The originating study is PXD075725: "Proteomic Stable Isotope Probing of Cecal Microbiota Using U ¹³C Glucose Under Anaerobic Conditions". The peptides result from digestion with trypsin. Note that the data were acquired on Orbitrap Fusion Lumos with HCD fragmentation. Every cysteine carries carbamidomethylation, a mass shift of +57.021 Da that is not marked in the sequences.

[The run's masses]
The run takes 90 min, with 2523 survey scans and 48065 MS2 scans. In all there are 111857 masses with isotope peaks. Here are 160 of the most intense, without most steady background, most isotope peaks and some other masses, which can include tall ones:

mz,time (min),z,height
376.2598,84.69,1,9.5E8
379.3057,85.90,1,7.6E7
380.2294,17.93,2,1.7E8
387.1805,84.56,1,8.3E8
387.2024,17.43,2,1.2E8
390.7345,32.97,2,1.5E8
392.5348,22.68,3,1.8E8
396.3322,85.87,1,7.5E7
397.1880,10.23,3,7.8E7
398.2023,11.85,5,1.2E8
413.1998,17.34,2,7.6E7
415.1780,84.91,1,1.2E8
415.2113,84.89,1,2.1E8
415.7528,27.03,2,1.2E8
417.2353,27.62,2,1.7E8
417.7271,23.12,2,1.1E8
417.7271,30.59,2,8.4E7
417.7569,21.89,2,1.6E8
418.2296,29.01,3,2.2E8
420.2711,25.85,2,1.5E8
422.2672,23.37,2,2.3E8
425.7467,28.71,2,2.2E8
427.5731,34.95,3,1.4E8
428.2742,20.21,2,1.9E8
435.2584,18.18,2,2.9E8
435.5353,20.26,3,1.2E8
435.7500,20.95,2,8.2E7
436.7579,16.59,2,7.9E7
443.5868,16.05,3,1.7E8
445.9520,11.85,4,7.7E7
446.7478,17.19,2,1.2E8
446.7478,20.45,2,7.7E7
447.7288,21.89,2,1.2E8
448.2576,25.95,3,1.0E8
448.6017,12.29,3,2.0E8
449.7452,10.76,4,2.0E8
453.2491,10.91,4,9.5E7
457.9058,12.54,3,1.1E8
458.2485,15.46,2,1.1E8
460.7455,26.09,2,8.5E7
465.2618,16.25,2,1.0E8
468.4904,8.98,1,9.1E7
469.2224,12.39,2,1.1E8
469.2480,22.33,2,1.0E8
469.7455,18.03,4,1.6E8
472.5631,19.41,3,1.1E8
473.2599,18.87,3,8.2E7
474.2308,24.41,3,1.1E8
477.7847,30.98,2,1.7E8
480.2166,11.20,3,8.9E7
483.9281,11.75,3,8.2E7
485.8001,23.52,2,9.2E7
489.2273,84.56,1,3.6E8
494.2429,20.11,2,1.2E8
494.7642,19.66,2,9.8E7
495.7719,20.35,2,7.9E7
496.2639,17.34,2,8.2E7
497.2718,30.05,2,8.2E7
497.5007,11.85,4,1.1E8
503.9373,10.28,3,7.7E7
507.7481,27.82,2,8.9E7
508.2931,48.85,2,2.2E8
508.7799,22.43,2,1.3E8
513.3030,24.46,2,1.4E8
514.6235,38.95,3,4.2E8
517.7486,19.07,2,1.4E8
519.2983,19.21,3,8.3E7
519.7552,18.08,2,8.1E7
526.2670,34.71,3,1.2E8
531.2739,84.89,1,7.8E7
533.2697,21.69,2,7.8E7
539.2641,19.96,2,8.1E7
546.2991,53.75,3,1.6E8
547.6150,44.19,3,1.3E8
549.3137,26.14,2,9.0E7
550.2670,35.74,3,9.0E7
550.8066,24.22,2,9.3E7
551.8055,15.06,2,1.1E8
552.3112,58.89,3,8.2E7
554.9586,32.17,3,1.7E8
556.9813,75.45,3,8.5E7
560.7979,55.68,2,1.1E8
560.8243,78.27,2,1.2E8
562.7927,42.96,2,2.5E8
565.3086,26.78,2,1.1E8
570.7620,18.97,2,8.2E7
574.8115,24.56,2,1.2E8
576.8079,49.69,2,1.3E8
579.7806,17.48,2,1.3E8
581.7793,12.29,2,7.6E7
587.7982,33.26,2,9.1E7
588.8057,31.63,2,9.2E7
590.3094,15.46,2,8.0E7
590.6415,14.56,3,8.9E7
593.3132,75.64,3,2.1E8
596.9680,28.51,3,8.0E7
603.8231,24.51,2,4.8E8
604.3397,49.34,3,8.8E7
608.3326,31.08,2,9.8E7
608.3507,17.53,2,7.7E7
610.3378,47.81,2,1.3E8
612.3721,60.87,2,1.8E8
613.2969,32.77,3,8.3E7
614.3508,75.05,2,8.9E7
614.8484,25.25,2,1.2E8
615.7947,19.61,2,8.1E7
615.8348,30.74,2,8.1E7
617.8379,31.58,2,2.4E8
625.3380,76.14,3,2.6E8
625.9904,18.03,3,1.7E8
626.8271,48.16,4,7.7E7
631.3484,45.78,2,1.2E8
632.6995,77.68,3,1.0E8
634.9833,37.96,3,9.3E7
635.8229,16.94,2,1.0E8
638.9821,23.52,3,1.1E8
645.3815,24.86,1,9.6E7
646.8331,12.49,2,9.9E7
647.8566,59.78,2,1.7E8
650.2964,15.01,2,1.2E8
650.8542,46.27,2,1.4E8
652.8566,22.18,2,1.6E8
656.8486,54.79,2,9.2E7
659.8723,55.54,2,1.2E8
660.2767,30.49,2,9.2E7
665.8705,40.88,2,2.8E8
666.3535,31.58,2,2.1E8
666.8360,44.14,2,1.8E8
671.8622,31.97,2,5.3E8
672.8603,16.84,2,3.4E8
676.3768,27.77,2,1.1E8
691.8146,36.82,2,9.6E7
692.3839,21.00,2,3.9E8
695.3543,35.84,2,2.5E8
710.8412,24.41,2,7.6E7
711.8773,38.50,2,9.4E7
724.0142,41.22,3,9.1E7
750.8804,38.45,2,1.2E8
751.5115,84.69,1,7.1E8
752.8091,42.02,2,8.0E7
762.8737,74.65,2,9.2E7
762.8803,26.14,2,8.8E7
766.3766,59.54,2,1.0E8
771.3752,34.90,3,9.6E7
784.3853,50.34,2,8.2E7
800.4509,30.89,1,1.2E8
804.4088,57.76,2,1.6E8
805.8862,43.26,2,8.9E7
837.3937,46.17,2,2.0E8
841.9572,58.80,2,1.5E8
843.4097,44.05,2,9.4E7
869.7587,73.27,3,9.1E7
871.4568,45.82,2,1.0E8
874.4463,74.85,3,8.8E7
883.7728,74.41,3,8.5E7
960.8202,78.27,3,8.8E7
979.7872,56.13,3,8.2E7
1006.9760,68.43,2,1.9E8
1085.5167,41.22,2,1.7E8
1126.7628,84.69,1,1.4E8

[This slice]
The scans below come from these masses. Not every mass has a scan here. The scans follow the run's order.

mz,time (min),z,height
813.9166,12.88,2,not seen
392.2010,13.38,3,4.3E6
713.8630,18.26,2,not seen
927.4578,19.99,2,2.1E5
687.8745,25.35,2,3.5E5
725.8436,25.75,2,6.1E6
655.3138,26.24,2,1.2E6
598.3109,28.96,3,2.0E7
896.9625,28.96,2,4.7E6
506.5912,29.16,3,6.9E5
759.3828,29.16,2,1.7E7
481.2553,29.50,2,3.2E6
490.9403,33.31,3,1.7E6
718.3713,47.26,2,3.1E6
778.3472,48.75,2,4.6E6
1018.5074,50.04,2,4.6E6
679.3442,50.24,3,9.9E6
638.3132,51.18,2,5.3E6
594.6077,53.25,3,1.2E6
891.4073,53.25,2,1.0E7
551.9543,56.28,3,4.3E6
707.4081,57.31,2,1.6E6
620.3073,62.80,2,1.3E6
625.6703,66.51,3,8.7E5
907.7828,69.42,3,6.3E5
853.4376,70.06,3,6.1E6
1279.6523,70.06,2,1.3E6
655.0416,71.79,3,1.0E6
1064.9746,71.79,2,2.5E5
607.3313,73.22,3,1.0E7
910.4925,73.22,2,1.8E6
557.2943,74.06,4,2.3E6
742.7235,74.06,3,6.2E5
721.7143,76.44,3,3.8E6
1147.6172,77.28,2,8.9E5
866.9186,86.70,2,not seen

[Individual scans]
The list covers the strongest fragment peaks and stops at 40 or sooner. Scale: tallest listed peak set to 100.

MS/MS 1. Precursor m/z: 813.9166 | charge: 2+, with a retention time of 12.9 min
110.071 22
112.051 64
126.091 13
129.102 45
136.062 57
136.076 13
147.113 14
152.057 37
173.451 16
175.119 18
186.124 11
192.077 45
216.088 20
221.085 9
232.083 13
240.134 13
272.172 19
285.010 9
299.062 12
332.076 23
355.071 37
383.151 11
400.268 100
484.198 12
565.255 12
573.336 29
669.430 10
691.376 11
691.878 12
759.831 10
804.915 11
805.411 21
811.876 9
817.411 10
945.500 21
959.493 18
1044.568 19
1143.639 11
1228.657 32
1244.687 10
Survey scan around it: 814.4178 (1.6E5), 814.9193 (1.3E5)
Marked peaks: {"175.119": "y1", "573.336": "y5", "817.411": "y7", "945.500": "y8", "1044.568": "y9", "1143.639": "y10", "1244.687": "y11", "691.376": "y12++", "383.151": "b3", "484.198": "b4", "565.255": "b5-H2O", "804.915": "precursor-H2O++", "805.411": "precursor-NH3++", "110.071": "H immonium", "691.878": "y12++ isotope"}
Ranking:
1. MNHTVVKEDTPSIR	confident, 99%
Probable co-eluting peptide: KVLAEKPAEFDPRK (2+, m/z 814.46): y1 147.113, y3 400.268, b6 669.430, y8 959.493, b11 1228.657

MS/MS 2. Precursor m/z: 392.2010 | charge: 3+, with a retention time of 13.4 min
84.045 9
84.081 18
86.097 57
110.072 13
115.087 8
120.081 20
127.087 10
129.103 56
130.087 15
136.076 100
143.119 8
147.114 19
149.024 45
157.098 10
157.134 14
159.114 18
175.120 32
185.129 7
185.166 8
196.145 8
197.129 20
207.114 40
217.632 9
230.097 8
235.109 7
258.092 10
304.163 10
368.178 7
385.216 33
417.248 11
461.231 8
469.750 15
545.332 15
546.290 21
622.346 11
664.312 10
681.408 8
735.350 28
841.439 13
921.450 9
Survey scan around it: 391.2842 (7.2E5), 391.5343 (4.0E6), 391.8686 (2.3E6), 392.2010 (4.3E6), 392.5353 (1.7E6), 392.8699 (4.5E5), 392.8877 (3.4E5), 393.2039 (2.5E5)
Marked peaks: {"175.120": "y1", "217.632": "y3++", "664.312": "y5", "735.350": "y6", "368.178": "y6++", "921.450": "y8", "461.231": "y8++", "157.098": "b2", "129.103": "a2", "84.081": "K-NH3 immonium"}
Ranking:
1. VGPSVADDMKR	confident, 99%

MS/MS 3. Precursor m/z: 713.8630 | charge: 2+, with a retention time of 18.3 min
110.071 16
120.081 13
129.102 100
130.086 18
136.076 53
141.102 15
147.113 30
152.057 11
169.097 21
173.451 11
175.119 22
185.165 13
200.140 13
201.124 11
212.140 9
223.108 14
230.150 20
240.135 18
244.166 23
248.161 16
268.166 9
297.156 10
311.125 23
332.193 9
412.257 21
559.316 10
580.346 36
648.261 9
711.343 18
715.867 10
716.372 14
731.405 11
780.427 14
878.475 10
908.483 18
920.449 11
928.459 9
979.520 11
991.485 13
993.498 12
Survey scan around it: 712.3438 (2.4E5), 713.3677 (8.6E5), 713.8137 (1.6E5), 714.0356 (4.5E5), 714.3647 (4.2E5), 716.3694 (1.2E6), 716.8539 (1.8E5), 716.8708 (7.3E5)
Marked peaks: {"311.125": "y2", "230.150": "b2", "716.372": "y6-H2O", "212.140": "b2-H2O", "136.076": "Y immonium"}
Ranking:
1. TKGYDKPVNIYE	doubtful, 25%
2. KTTQEADIYETK	doubtful, 20%
3. another sequence or form	tentative, 55%
Different peptides fit this precursor.

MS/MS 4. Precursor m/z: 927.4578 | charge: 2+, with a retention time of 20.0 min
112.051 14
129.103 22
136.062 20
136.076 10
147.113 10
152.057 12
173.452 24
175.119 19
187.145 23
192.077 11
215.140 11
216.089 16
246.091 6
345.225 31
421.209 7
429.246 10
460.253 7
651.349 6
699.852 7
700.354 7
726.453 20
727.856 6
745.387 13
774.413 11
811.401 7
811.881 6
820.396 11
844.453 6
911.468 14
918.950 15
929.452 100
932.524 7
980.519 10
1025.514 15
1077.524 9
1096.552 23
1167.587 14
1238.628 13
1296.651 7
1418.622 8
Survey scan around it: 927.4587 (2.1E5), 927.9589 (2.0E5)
Marked peaks: {"175.119": "y1", "345.225": "y3", "460.253": "y4", "774.413": "y7", "911.468": "y8", "1025.514": "y9", "1096.552": "y10", "1167.587": "y11", "1238.628": "y12", "727.856": "y14++", "820.396": "y16++", "215.140": "b2", "811.881": "y16-NH3++", "811.401": "b9-H2O", "187.145": "a2", "918.950": "precursor-NH3++"}
Ranking:
1. TIANSEAAANHSNLDGIR	confident, 99%

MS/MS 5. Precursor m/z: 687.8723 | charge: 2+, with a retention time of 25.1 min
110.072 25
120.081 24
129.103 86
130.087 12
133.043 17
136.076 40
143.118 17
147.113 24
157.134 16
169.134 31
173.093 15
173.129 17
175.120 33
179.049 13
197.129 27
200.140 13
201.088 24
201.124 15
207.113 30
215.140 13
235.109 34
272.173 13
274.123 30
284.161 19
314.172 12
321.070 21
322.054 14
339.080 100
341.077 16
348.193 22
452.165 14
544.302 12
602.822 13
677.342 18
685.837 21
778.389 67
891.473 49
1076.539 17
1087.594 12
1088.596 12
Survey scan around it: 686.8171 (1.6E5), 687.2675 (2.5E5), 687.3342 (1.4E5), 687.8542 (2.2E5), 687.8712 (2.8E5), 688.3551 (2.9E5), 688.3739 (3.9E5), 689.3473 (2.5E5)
Marked peaks: {"175.120": "y1", "1076.539": "y9", "602.822": "y10++", "143.118": "a2", "136.076": "Y immonium"}
Ranking:
1. GLKDQYDVAPIR	fairly confident, 90%

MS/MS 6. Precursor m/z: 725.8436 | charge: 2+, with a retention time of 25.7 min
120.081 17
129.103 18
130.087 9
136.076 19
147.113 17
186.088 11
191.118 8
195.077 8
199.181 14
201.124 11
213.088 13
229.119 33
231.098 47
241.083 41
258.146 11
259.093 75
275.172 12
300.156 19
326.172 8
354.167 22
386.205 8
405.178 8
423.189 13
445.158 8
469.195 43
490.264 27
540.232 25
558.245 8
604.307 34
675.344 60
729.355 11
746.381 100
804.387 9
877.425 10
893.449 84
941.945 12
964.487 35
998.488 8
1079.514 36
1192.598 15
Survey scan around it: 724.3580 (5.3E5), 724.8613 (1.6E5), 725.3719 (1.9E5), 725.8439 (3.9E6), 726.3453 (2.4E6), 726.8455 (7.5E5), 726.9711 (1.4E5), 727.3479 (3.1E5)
Marked peaks: {"147.113": "y1", "275.172": "y2", "490.264": "y4", "604.307": "y5", "675.344": "y6", "746.381": "y7", "893.449": "y8", "964.487": "y9", "1079.514": "y10", "1192.598": "y11", "259.093": "b2", "558.245": "b5", "129.103": "y1-H2O", "130.087": "y1-NH3", "258.146": "y2-NH3", "386.205": "y3-NH3", "729.355": "y7-NH3", "241.083": "b2-H2O", "354.167": "b3-H2O", "469.195": "b4-H2O", "540.232": "b5-H2O", "231.098": "a2", "186.088": "int. AN", "201.124": "int. LD-CO", "229.119": "int. LD", "300.156": "int. LDA", "405.178": "int. DAFA", "120.081": "F immonium"}
Ranking:
1. EELDAFAANSQQK	confident, 99%

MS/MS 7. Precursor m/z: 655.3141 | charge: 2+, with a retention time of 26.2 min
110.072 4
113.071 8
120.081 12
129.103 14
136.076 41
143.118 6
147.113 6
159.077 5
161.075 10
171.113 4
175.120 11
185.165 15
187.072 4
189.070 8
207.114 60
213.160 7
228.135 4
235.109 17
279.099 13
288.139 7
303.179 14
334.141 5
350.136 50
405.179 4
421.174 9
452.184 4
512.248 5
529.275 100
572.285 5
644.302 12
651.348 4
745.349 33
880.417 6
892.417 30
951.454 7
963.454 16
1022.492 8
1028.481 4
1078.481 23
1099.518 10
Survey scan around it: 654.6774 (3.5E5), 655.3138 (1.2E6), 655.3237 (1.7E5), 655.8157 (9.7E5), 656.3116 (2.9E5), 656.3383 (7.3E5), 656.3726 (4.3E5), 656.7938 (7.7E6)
Marked peaks: {"147.113": "y1", "651.348": "y6", "880.417": "y8", "951.454": "y9", "1022.492": "y10", "189.070": "b2", "288.139": "b3", "129.103": "y1-H2O", "161.075": "a2", "120.081": "F immonium"}
Ranking:
1. GMVAANDGNFSVK	fairly confident, 90%

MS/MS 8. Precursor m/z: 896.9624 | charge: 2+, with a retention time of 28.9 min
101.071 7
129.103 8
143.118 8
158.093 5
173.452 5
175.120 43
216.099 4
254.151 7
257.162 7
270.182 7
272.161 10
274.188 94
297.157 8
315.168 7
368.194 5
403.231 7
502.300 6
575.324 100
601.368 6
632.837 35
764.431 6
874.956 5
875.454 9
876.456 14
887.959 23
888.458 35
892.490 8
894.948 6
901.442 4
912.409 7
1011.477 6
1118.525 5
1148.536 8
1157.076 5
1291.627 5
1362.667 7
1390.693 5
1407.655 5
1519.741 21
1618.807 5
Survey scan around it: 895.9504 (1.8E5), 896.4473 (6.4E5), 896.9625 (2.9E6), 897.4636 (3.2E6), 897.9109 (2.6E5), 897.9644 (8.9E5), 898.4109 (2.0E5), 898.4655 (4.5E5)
Marked peaks: nothing assigned
Ranking: unidentified

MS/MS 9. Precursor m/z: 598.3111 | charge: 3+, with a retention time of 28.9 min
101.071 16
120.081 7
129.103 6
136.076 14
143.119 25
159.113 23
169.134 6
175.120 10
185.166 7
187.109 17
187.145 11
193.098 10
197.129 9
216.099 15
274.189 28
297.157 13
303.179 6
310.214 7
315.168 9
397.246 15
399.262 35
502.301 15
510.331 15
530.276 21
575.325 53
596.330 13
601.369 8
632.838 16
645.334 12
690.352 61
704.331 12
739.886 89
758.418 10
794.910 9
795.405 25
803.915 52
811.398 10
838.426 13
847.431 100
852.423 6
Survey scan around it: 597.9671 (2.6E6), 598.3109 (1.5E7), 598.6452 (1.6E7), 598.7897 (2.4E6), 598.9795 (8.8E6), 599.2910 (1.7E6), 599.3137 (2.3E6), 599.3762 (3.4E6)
Marked peaks: {"175.120": "y1", "274.189": "y2", "502.301": "y4", "601.369": "y5", "575.325": "y9++", "632.838": "y10++", "690.352": "y11++", "739.886": "y12++", "803.915": "y13++", "847.431": "y14++", "187.109": "b2", "315.168": "b3", "794.910": "y13-H2O++", "795.405": "y13-NH3++", "838.426": "y14-H2O++", "297.157": "b3-H2O", "159.113": "a2", "216.099": "int. SQ", "101.071": "Q immonium", "136.076": "Y immonium"}
Ranking:
1. VSQVDDTR(me)NYVVEVR	leaning, 80%
2. another sequence or form	doubtful, 20%

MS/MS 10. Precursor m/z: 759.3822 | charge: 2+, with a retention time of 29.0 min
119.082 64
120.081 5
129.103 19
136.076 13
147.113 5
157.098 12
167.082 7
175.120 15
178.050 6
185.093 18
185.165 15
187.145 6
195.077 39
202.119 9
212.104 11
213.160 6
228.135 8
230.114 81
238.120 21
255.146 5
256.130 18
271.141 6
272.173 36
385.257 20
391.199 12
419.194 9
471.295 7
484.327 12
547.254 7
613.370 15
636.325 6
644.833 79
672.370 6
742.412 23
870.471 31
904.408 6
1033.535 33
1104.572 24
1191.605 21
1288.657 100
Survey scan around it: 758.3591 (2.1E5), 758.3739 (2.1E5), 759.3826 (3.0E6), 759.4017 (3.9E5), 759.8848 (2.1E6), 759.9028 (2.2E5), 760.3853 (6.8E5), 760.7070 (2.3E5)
Marked peaks: {"175.120": "y1", "272.173": "y2", "385.257": "y3", "484.327": "y4", "613.370": "y5", "742.412": "y6", "870.471": "y7", "1033.535": "y8", "1104.572": "y9", "1191.605": "y10", "1288.657": "y11", "644.833": "y11++", "230.114": "b2", "255.146": "y2-NH3", "636.325": "y11-NH3++", "212.104": "b2-H2O", "202.119": "a2", "157.098": "int. PS-CO", "167.082": "int. PS-H2O", "185.093": "int. PS", "185.165": "int. VL-CO", "213.160": "int. VL", "238.120": "int. PSA-H2O", "256.130": "int. PSA", "419.194": "int. PSAY", "547.254": "int. PSAYQ", "136.076": "Y immonium"}
Ranking:
1. TQPSAYQEEVLPR	confident, 99%

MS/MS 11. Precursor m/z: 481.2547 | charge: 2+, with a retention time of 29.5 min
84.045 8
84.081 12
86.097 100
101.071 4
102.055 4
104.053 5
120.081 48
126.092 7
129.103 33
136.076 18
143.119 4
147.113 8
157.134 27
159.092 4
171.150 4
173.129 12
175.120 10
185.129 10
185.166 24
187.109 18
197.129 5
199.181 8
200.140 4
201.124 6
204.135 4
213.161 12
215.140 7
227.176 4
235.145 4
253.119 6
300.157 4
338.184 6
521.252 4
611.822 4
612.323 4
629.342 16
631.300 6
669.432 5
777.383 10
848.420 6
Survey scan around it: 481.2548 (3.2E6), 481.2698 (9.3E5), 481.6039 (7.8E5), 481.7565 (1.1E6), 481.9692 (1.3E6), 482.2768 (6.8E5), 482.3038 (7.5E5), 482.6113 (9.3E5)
Marked peaks: {"147.113": "y1", "777.383": "y7", "848.420": "y8", "185.129": "b2", "300.157": "b3", "129.103": "y1-H2O", "157.134": "a2", "84.045": "E-H2O immonium", "84.081": "K-NH3 immonium", "86.097": "L/I immonium", "102.055": "E immonium", "104.053": "M immonium"}
Ranking:
1. LADLEAAMK	confident, 98%

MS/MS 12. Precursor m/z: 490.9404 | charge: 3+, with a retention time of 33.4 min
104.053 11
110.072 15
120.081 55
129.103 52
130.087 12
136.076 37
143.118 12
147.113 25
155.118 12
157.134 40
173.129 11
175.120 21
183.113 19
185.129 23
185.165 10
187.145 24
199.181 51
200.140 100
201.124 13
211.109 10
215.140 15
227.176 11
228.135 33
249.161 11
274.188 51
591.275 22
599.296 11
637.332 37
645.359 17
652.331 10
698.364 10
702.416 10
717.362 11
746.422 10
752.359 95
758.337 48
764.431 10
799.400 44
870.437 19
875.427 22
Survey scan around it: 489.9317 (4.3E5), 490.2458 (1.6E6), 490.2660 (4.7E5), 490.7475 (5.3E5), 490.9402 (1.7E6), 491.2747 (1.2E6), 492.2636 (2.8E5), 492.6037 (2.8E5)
Marked peaks: {"147.113": "y1", "702.416": "y7", "599.296": "b6", "698.364": "b7", "129.103": "y1-H2O", "130.087": "y1-NH3", "110.072": "H immonium", "120.081": "F immonium"}
Ranking:
1. TFHVGGVASNVAAIK	fairly confident, 90%

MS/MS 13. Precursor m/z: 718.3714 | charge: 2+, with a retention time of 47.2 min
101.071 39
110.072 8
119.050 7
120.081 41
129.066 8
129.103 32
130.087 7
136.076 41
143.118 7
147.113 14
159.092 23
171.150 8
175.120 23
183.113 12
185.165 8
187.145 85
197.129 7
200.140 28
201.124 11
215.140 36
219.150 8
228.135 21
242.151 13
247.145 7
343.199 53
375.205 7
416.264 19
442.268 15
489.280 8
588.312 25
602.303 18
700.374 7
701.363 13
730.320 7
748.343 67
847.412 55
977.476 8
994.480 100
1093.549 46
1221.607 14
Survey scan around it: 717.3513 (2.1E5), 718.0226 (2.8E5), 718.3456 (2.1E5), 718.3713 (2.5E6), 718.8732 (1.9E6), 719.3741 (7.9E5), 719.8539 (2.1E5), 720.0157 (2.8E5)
Marked peaks: {"175.120": "y1", "416.264": "y3", "588.312": "y5", "748.343": "y6", "847.412": "y7", "994.480": "y8", "1093.549": "y9", "1221.607": "y10", "215.140": "b2", "343.199": "b3", "442.268": "b4", "602.303": "y10-H2O++", "197.129": "b2-H2O", "187.145": "a2", "200.140": "int. QV-CO", "219.150": "int. VF-CO", "228.135": "int. QV", "242.151": "int. LQ", "247.145": "int. VF", "375.205": "int. QVF", "101.071": "Q immonium", "120.081": "F immonium"}
Ranking:
1. TLQVFVCGDQIR	confident, 99%

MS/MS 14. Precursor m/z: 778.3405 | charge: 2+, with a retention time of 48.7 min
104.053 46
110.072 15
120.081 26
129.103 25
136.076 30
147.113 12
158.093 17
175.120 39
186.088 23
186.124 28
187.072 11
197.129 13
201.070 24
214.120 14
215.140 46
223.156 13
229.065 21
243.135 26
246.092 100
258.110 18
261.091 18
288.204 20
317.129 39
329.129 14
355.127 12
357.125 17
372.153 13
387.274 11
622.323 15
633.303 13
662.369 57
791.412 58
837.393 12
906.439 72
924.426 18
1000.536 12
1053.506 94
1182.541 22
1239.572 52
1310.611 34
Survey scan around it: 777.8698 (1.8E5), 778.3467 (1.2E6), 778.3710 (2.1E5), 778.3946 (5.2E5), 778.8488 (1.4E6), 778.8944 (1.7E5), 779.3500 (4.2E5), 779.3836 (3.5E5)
Marked peaks: {"147.113": "y1", "633.303": "y6", "837.393": "y8", "924.426": "y9", "243.135": "b2", "129.103": "y1-H2O", "215.140": "a2", "104.053": "M immonium", "120.081": "F immonium"}
Ranking:
1. ELMEESGFGGGEWK	fairly confident, 90%
Probable co-eluting peptide: MNAGEFDEGSMVLR (2+, m/z 778.35): y1 175.120, b2 246.092, y2 288.204, b3 317.129, y3 387.274, y6 662.369, y7 791.412, y8 906.439, y9 1053.506, y11 1239.572, y12 1310.611

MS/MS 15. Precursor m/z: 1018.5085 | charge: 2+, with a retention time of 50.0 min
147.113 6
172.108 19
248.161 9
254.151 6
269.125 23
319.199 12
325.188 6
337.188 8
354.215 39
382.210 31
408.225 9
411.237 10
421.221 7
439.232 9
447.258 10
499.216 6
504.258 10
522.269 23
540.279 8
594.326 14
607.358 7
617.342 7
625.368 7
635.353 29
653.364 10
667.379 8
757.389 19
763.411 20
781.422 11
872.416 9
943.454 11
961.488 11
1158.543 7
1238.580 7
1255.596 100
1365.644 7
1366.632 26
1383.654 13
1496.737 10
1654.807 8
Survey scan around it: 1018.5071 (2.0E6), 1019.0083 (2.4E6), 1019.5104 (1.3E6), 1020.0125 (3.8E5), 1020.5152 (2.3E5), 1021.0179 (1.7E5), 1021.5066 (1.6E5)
Marked peaks: {"147.113": "y1", "248.161": "y2", "319.199": "y3", "447.258": "y4", "594.326": "y5", "757.389": "y6", "872.416": "y7", "943.454": "y8", "1158.543": "y10", "1255.596": "y11", "1383.654": "y12", "1496.737": "y13", "1654.807": "y15", "961.488": "y18++", "269.125": "b4", "382.210": "b5", "439.232": "b6", "540.279": "b7", "653.364": "b8", "781.422": "b9", "1238.580": "y11-NH3", "1365.644": "y12-H2O", "1366.632": "y12-NH3", "421.221": "b6-H2O", "522.269": "b7-H2O", "635.353": "b8-H2O", "763.411": "b9-H2O", "354.215": "a5", "411.237": "a6", "625.368": "a8", "325.188": "int. GPGL", "499.216": "int. PSQAD"}
Ranking:
1. GGPGLGTIQPSQADYFQATK	confident, 99%

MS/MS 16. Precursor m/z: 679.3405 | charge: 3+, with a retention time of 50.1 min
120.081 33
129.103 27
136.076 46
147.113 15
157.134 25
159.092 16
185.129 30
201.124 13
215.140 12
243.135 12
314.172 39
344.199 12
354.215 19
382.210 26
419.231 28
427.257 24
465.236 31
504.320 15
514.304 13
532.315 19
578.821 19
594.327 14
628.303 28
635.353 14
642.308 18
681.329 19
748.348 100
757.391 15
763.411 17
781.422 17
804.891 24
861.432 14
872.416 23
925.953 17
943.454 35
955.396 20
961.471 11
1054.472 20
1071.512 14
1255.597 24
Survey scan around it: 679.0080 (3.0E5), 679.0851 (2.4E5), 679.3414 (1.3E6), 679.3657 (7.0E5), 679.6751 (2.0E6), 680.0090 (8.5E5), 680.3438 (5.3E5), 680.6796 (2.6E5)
The same neutral mass as scan 15, at another charge and at about the same time. Recurring here: scan 15's b5, b9, y1, y5, y6, y7, y8 and y11.
Marked peaks: {"147.113": "y1", "594.327": "y5", "757.391": "y6", "872.416": "y7", "943.454": "y8", "1071.512": "y9", "1255.597": "y11", "628.303": "y11++", "382.210": "b5", "781.422": "b9", "129.103": "y1-H2O", "635.353": "b8-H2O", "763.411": "b9-H2O", "354.215": "a5", "120.081": "F immonium", "136.076": "Y immonium"}
Ranking:
1. GGPGLGTIQPSQADYFQATK	fairly confident, 90%

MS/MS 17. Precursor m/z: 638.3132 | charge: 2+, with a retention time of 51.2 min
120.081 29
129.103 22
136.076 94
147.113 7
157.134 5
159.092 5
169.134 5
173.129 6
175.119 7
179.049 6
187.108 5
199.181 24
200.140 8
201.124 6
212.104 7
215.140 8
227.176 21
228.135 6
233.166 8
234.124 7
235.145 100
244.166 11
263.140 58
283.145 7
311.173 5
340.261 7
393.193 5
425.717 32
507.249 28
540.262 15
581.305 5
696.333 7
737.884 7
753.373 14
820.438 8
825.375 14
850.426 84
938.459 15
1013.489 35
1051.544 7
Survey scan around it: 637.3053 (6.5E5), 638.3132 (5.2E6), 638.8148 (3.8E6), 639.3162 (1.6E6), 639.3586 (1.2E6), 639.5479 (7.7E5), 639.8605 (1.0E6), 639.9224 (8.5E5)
Marked peaks: {"175.119": "y1", "393.193": "y3", "540.262": "y4", "753.373": "y6", "850.426": "y7", "425.717": "y7++", "1013.489": "y8", "507.249": "y8++", "263.140": "b2", "235.145": "a2", "212.104": "int. PN", "311.173": "int. PNV", "120.081": "F immonium", "136.076": "Y immonium"}
Ranking:
1. YVYPNVFMSR	confident, 99%

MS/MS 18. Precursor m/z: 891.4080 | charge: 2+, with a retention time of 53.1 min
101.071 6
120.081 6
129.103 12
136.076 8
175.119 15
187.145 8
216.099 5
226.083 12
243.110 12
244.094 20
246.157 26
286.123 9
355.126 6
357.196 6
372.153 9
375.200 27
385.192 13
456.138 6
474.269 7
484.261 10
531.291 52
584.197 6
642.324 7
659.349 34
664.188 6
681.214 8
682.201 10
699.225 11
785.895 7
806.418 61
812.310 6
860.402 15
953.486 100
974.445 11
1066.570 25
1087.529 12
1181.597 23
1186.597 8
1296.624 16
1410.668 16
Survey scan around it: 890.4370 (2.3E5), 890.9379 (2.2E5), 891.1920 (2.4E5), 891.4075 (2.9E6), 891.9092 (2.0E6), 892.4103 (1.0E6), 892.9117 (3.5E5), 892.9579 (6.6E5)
Marked peaks: {"175.119": "y1", "246.157": "y2", "375.200": "y3", "474.269": "y4", "531.291": "y5", "659.349": "y6", "806.418": "y7", "953.486": "y8", "1066.570": "y9", "1181.597": "y10", "1296.624": "y11", "1410.668": "y12", "243.110": "b3", "372.153": "b4", "642.324": "y6-NH3", "226.083": "b3-NH3", "355.126": "b4-NH3", "584.197": "b6-NH3", "699.225": "b7-NH3", "812.310": "b8-NH3", "101.071": "a2", "216.099": "int. NE-CO", "244.094": "int. NE", "120.081": "F immonium"}
Ranking:
1. GANENDDIFFQGVEAR	confident, 99%

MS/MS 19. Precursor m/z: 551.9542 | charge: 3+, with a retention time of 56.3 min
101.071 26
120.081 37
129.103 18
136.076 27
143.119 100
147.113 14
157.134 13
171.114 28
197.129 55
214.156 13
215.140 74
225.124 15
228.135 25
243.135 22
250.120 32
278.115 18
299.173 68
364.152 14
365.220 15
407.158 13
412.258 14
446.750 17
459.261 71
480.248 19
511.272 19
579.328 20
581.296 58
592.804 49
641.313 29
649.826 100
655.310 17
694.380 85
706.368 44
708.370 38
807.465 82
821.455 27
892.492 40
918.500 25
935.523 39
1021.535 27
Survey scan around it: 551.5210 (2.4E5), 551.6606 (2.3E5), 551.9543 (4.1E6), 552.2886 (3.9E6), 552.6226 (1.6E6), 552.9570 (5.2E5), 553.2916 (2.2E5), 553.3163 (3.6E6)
Marked peaks: nothing assigned
Ranking: unidentified

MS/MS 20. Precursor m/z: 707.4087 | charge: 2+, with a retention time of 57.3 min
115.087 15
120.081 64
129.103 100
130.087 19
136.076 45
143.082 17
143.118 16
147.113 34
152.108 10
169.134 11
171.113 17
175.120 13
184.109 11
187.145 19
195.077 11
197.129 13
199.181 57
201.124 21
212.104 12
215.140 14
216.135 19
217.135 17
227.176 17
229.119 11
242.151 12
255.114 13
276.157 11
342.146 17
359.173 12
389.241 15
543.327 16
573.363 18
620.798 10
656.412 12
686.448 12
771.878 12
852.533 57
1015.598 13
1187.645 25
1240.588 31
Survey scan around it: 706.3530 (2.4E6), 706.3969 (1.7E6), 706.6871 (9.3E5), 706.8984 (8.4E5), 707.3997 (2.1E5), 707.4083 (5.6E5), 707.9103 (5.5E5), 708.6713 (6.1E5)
Marked peaks: {"543.327": "y5", "656.412": "y6", "852.533": "y8", "1015.598": "y9", "1187.645": "y11", "227.176": "b2", "199.181": "a2", "136.076": "Y immonium"}
Ranking:
1. LIGDYPVIGIRPT	fairly confident, 90%

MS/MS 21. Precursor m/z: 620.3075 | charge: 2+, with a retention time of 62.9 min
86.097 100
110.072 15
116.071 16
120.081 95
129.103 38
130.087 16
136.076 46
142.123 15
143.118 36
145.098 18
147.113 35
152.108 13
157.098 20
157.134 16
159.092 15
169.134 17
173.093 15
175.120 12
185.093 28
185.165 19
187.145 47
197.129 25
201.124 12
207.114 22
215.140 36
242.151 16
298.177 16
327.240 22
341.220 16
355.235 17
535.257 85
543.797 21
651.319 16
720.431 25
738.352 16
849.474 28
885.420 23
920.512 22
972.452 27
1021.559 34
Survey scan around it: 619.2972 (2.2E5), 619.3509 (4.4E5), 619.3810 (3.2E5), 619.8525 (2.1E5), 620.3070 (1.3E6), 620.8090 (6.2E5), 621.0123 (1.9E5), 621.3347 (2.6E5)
Marked peaks: {"147.113": "y1", "651.319": "y5", "738.352": "y6", "885.420": "y7", "972.452": "y8", "535.257": "y9++", "129.103": "y1-H2O", "130.087": "y1-NH3", "143.118": "a2", "157.098": "int. PS-CO", "185.093": "int. PS", "298.177": "int. LPS", "86.097": "L/I immonium", "120.081": "F immonium"}
Ranking:
1. GLPSFSPEMFK	confident, 99%

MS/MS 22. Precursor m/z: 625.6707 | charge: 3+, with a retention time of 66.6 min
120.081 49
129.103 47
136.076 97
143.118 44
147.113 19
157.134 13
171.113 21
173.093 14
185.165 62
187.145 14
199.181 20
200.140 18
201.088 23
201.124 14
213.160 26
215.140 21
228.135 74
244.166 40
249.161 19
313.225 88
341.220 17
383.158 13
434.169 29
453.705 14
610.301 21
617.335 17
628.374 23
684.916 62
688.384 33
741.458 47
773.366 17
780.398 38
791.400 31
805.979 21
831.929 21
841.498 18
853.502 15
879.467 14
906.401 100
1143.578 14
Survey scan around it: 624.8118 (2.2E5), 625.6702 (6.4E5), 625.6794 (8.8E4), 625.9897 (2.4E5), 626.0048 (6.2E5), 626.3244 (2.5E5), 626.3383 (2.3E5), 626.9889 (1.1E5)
Marked peaks: {"147.113": "y1", "244.166": "y2", "617.335": "y5", "780.398": "y6", "879.467": "y7", "1143.578": "y9", "831.929": "y13++", "213.160": "b2", "129.103": "y1-H2O", "185.165": "a2", "136.076": "Y immonium"}
Ranking:
1. VLYDKLTYVYIEMPK	confident, 99%

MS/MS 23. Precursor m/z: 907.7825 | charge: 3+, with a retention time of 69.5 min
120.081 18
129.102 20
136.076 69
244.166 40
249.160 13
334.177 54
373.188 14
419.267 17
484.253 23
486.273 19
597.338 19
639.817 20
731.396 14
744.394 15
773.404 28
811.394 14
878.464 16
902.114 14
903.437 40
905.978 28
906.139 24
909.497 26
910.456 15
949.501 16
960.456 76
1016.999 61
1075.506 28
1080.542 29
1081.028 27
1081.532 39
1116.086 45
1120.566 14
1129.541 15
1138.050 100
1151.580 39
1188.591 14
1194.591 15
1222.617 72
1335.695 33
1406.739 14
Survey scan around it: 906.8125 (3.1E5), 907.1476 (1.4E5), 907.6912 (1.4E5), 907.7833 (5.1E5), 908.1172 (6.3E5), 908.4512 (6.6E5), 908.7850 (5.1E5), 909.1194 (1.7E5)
Marked peaks: {"639.817": "y11++", "903.437": "y16++", "960.456": "y17++", "1016.999": "y18++", "1081.028": "y19++", "1138.050": "y20++", "1194.591": "y21++", "334.177": "b3", "1129.541": "y20-NH3++", "902.114": "precursor-NH3+++", "136.076": "Y immonium", "1081.532": "y19++ isotope"}
Ranking:
1. IGYINQLNGQINDLRGELSNCSSR	fairly confident, 90%

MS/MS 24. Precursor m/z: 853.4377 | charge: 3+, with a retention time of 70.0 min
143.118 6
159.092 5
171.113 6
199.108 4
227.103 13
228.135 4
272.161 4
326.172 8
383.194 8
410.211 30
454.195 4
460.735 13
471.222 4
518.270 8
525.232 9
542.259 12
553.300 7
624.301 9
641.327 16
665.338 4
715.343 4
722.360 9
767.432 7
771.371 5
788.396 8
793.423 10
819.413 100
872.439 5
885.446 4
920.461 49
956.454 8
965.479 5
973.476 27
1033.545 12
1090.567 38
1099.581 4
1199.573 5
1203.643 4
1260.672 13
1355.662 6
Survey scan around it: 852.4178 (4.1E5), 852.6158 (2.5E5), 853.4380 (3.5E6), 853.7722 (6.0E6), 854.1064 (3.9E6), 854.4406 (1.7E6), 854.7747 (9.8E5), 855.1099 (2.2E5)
Marked peaks: {"518.270": "y5", "665.338": "y6", "722.360": "y7", "819.413": "y8", "410.211": "y8++", "920.461": "y9", "460.735": "y9++", "1033.545": "y10", "1090.567": "y11", "1203.643": "y12", "1260.672": "y13", "793.423": "y16++", "171.113": "b2", "471.222": "b5", "542.259": "b6", "641.327": "b7", "788.396": "b8", "973.476": "b10", "1199.573": "b12", "1355.662": "b14", "454.195": "b5-NH3", "525.232": "b6-NH3", "624.301": "b7-NH3", "771.371": "b8-NH3", "956.454": "b10-NH3", "143.118": "a2", "199.108": "int. TP", "227.103": "int. PE", "228.135": "int. GLG", "272.161": "int. GIT", "326.172": "int. PEV", "383.194": "int. PEVG", "553.300": "int. PEVGLG"}
Ranking:
1. VAADNAVFGQPEVGLGITPGFGGTQR	confident, 99%

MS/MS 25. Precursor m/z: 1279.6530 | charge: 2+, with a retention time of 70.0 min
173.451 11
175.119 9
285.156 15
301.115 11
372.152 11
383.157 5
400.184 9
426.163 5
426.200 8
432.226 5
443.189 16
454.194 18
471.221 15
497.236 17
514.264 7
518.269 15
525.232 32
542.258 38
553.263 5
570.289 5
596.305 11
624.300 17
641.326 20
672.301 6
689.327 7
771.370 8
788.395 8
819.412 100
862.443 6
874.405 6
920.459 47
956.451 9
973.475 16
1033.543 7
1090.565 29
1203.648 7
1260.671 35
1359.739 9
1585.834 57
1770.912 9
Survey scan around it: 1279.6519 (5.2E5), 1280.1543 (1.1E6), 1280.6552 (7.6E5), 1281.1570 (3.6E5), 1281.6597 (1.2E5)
Same neutral mass as scan 24, at another charge and at about the same time. Recurring here: that scan's b10, y5, y8, y9, y10, y11, y12 and y13.
Marked peaks: {"175.119": "y1", "518.269": "y5", "819.412": "y8", "920.459": "y9", "1033.543": "y10", "1090.565": "y11", "1203.648": "y12", "1260.671": "y13", "1359.739": "y14", "1585.834": "y16", "1770.912": "y18", "471.221": "b5", "542.258": "b6", "641.326": "b7", "788.395": "b8", "973.475": "b10", "454.194": "b5-NH3", "525.232": "b6-NH3", "624.300": "b7-NH3", "771.370": "b8-NH3", "956.451": "b10-NH3", "514.264": "a6", "285.156": "int. NAV", "301.115": "int. ADN", "372.152": "int. AADN", "400.184": "int. DNAV", "432.226": "int. NAVF"}
Ranking:
1. VAADNAVFGQPEVGLGITPGFGGTQR	confident, 99%

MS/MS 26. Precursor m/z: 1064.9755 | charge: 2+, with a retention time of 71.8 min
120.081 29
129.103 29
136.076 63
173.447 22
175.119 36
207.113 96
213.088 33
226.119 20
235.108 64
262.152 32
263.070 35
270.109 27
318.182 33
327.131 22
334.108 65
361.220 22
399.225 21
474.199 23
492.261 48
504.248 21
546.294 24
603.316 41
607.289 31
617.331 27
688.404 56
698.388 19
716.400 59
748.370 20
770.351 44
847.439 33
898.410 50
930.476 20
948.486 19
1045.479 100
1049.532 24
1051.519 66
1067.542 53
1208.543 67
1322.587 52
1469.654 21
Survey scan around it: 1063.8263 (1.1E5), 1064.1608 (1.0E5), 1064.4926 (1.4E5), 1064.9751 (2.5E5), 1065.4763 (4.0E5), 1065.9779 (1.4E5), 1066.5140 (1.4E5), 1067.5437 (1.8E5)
Marked peaks: {"175.119": "y1", "262.152": "y2", "361.220": "y3", "492.261": "y4", "607.289": "y5", "770.351": "y6", "898.410": "y7", "1045.479": "y8", "1208.543": "y9", "1322.587": "y10", "1469.654": "y11", "235.108": "b2", "207.113": "a2", "213.088": "int. PD", "270.109": "int. GPD", "327.131": "int. GGPD", "474.199": "int. PDFN", "120.081": "F immonium", "136.076": "Y immonium"}
Ranking:
1. AYVGGPDFNYFQYDMVSR	confident, 99%

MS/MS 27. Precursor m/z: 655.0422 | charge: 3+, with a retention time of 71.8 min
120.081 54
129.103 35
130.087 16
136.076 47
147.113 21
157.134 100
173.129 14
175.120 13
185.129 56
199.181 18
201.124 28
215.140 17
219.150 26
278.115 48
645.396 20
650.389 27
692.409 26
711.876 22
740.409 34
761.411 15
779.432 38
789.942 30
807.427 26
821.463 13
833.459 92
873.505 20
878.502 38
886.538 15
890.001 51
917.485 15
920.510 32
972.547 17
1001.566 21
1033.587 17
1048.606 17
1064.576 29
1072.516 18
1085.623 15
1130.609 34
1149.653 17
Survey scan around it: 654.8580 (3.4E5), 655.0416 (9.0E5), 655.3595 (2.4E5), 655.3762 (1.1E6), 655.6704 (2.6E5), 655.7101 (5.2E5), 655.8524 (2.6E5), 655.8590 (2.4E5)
Marked peaks: {"147.113": "y1", "650.389": "y6", "779.432": "y7", "878.502": "y8", "1048.606": "y10", "1149.653": "y11", "740.409": "y14++", "789.942": "y15++", "833.459": "y16++", "890.001": "y17++", "185.129": "b2", "972.547": "b10", "1085.623": "b11", "129.103": "y1-H2O", "130.087": "y1-NH3", "157.134": "a2", "173.129": "int. IS-CO", "201.124": "int. IS", "120.081": "F immonium"}
Ranking:
1. ALISVSDKTGIVEFATALK	confident, 99%

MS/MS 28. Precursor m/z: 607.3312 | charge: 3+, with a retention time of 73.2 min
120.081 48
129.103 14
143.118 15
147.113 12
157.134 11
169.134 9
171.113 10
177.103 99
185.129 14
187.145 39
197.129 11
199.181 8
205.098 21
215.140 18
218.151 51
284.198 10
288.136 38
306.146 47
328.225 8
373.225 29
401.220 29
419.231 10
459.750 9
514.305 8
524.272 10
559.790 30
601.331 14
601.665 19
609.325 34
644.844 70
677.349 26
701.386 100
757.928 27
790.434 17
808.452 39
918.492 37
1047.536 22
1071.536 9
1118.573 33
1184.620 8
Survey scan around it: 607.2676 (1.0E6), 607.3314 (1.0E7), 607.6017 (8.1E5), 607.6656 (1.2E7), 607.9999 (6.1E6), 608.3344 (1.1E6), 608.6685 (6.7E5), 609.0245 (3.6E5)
Marked peaks: {"147.113": "y1", "218.151": "y2", "677.349": "y6", "790.434": "y7", "918.492": "y9", "459.750": "y9++", "1047.536": "y10", "524.272": "y10++", "1118.573": "y11", "559.790": "y11++", "609.325": "y12++", "644.844": "y13++", "701.386": "y14++", "757.928": "y15++", "808.452": "y16++", "205.098": "b2", "306.146": "b3", "419.231": "b4", "129.103": "y1-H2O", "288.136": "b3-H2O", "401.220": "b4-H2O", "514.305": "b5-H2O", "177.103": "a2", "601.331": "precursor-H2O+++", "143.118": "int. AV-CO", "157.134": "int. LA-CO", "171.113": "int. AV", "185.129": "int. LA", "187.145": "int. TI-CO", "197.129": "int. TI-H2O", "215.140": "int. TI", "284.198": "int. LAV", "328.225": "int. TIL", "120.081": "F immonium", "601.665": "precursor-H2O+++ isotope"}
Ranking:
1. GFTILAVAEGAISKEDAK	confident, 99%

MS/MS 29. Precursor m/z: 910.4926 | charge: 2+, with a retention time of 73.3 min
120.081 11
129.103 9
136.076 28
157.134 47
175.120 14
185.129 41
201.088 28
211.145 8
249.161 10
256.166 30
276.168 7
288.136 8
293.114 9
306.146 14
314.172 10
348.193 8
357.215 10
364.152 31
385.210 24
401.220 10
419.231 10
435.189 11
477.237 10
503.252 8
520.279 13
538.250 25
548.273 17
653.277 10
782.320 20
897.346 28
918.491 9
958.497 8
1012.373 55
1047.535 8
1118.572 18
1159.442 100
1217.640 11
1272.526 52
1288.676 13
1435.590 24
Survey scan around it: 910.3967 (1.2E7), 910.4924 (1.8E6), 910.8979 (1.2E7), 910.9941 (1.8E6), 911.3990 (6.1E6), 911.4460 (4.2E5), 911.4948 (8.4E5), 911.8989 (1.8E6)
The same neutral mass as scan 28, in a different charge state and at about the same time. Shared peaks include that scan's b3, b4, y9, y10 and y11.
Marked peaks: {"918.491": "y9", "1047.535": "y10", "1118.572": "y11", "1217.640": "y12", "1288.676": "y13", "306.146": "b3", "419.231": "b4", "129.103": "y1-H2O", "288.136": "b3-H2O", "401.220": "b4-H2O", "120.081": "F immonium"}
Ranking:
1. GFTILAVAEGAISKEDAK	fairly confident, 90%
Probable co-eluting peptide: ALAEYLFDDEDMMTR (2+, m/z 910.40): y1 175.120, b2 185.129, b3 256.166, y2 276.168, b4 385.210, y4 538.250, b5 548.273, y5 653.277, y6 782.320, y7 897.346, y8 1012.373, y9 1159.442, y10 1272.526, y11 1435.590

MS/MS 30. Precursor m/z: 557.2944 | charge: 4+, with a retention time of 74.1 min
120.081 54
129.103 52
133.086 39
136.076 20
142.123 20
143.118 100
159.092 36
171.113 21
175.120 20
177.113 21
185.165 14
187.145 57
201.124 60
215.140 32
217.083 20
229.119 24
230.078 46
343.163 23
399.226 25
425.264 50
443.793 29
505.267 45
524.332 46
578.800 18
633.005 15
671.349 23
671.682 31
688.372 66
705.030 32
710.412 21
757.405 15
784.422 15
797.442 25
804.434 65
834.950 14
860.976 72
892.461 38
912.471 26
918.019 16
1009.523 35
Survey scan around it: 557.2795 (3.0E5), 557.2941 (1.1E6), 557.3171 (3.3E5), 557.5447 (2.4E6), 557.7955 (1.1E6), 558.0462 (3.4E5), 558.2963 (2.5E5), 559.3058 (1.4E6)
Marked peaks: {"175.120": "y1", "425.264": "y3", "524.332": "y4", "710.412": "y5", "797.442": "y6", "399.226": "y6++", "912.471": "y7", "1009.523": "y8", "505.267": "y8++", "578.800": "y9++", "834.950": "y14++", "892.461": "y15++", "633.005": "y16+++", "671.349": "y17+++", "705.030": "y18+++", "215.140": "b2", "187.145": "a2", "201.124": "int. DI-CO", "217.083": "int. TD", "229.119": "int. DI", "120.081": "F immonium", "159.092": "W immonium", "671.682": "y17+++ isotope"}
Ranking:
1. ITDIDGVKIDFPDSWVHLR	confident, 99%

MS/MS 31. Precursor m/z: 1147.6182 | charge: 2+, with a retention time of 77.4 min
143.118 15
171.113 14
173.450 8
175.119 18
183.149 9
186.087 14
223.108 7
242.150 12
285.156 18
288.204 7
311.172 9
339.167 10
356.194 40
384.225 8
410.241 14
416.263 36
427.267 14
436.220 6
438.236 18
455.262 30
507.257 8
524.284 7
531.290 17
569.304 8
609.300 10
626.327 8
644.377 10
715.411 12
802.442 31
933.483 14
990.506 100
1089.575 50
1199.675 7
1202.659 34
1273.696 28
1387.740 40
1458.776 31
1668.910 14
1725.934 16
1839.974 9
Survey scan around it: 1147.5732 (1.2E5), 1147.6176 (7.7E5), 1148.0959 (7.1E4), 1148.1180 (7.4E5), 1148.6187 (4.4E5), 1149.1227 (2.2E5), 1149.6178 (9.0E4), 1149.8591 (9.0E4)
Marked peaks: nothing assigned
Ranking: none found

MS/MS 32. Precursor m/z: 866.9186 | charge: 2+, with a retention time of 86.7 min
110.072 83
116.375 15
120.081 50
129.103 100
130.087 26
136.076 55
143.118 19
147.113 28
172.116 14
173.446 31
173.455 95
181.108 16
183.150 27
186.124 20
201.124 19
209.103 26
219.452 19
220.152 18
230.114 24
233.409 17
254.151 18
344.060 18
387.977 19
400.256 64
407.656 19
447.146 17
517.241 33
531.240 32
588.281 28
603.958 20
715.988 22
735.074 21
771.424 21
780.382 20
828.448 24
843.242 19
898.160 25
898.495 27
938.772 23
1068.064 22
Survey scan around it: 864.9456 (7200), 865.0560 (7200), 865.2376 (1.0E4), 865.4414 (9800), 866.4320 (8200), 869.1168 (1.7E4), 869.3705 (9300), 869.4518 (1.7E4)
Marked peaks: nothing assigned
Ranking: unassigned

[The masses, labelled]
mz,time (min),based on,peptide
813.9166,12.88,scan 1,MNHTVVKEDTPSIR
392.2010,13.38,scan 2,VGPSVADDMKR
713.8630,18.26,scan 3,TKGYDKPVNIYE (only a guess)
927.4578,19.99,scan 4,TIANSEAAANHSNLDGIR
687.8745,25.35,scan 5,GLKDQYDVAPIR
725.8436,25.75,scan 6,EELDAFAANSQQK
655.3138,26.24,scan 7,GMVAANDGNFSVK
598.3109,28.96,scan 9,VSQVDDTR(me)NYVVEVR (uncertain)
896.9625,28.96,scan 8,not assigned
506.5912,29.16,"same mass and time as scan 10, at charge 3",TQPSAYQEEVLPR
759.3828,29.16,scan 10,TQPSAYQEEVLPR
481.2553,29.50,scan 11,LADLEAAMK
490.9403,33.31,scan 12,TFHVGGVASNVAAIK
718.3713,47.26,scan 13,TLQVFVCGDQIR
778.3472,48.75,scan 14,ELMEESGFGGGEWK
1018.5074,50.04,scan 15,GGPGLGTIQPSQADYFQATK
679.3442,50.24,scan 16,GGPGLGTIQPSQADYFQATK
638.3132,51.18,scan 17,YVYPNVFMSR
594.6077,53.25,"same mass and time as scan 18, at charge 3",GANENDDIFFQGVEAR
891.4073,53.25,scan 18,GANENDDIFFQGVEAR
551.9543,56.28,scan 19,not assigned
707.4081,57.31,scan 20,LIGDYPVIGIRPT
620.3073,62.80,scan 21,GLPSFSPEMFK
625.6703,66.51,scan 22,VLYDKLTYVYIEMPK
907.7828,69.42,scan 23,IGYINQLNGQINDLRGELSNCSSR
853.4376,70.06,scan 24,VAADNAVFGQPEVGLGITPGFGGTQR
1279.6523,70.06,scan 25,VAADNAVFGQPEVGLGITPGFGGTQR
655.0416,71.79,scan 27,ALISVSDKTGIVEFATALK
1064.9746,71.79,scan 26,AYVGGPDFNYFQYDMVSR
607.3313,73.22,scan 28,GFTILAVAEGAISKEDAK
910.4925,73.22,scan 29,GFTILAVAEGAISKEDAK
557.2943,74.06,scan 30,ITDIDGVKIDFPDSWVHLR
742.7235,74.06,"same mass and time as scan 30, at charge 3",ITDIDGVKIDFPDSWVHLR
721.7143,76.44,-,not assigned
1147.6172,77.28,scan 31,not assigned
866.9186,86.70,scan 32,not assigned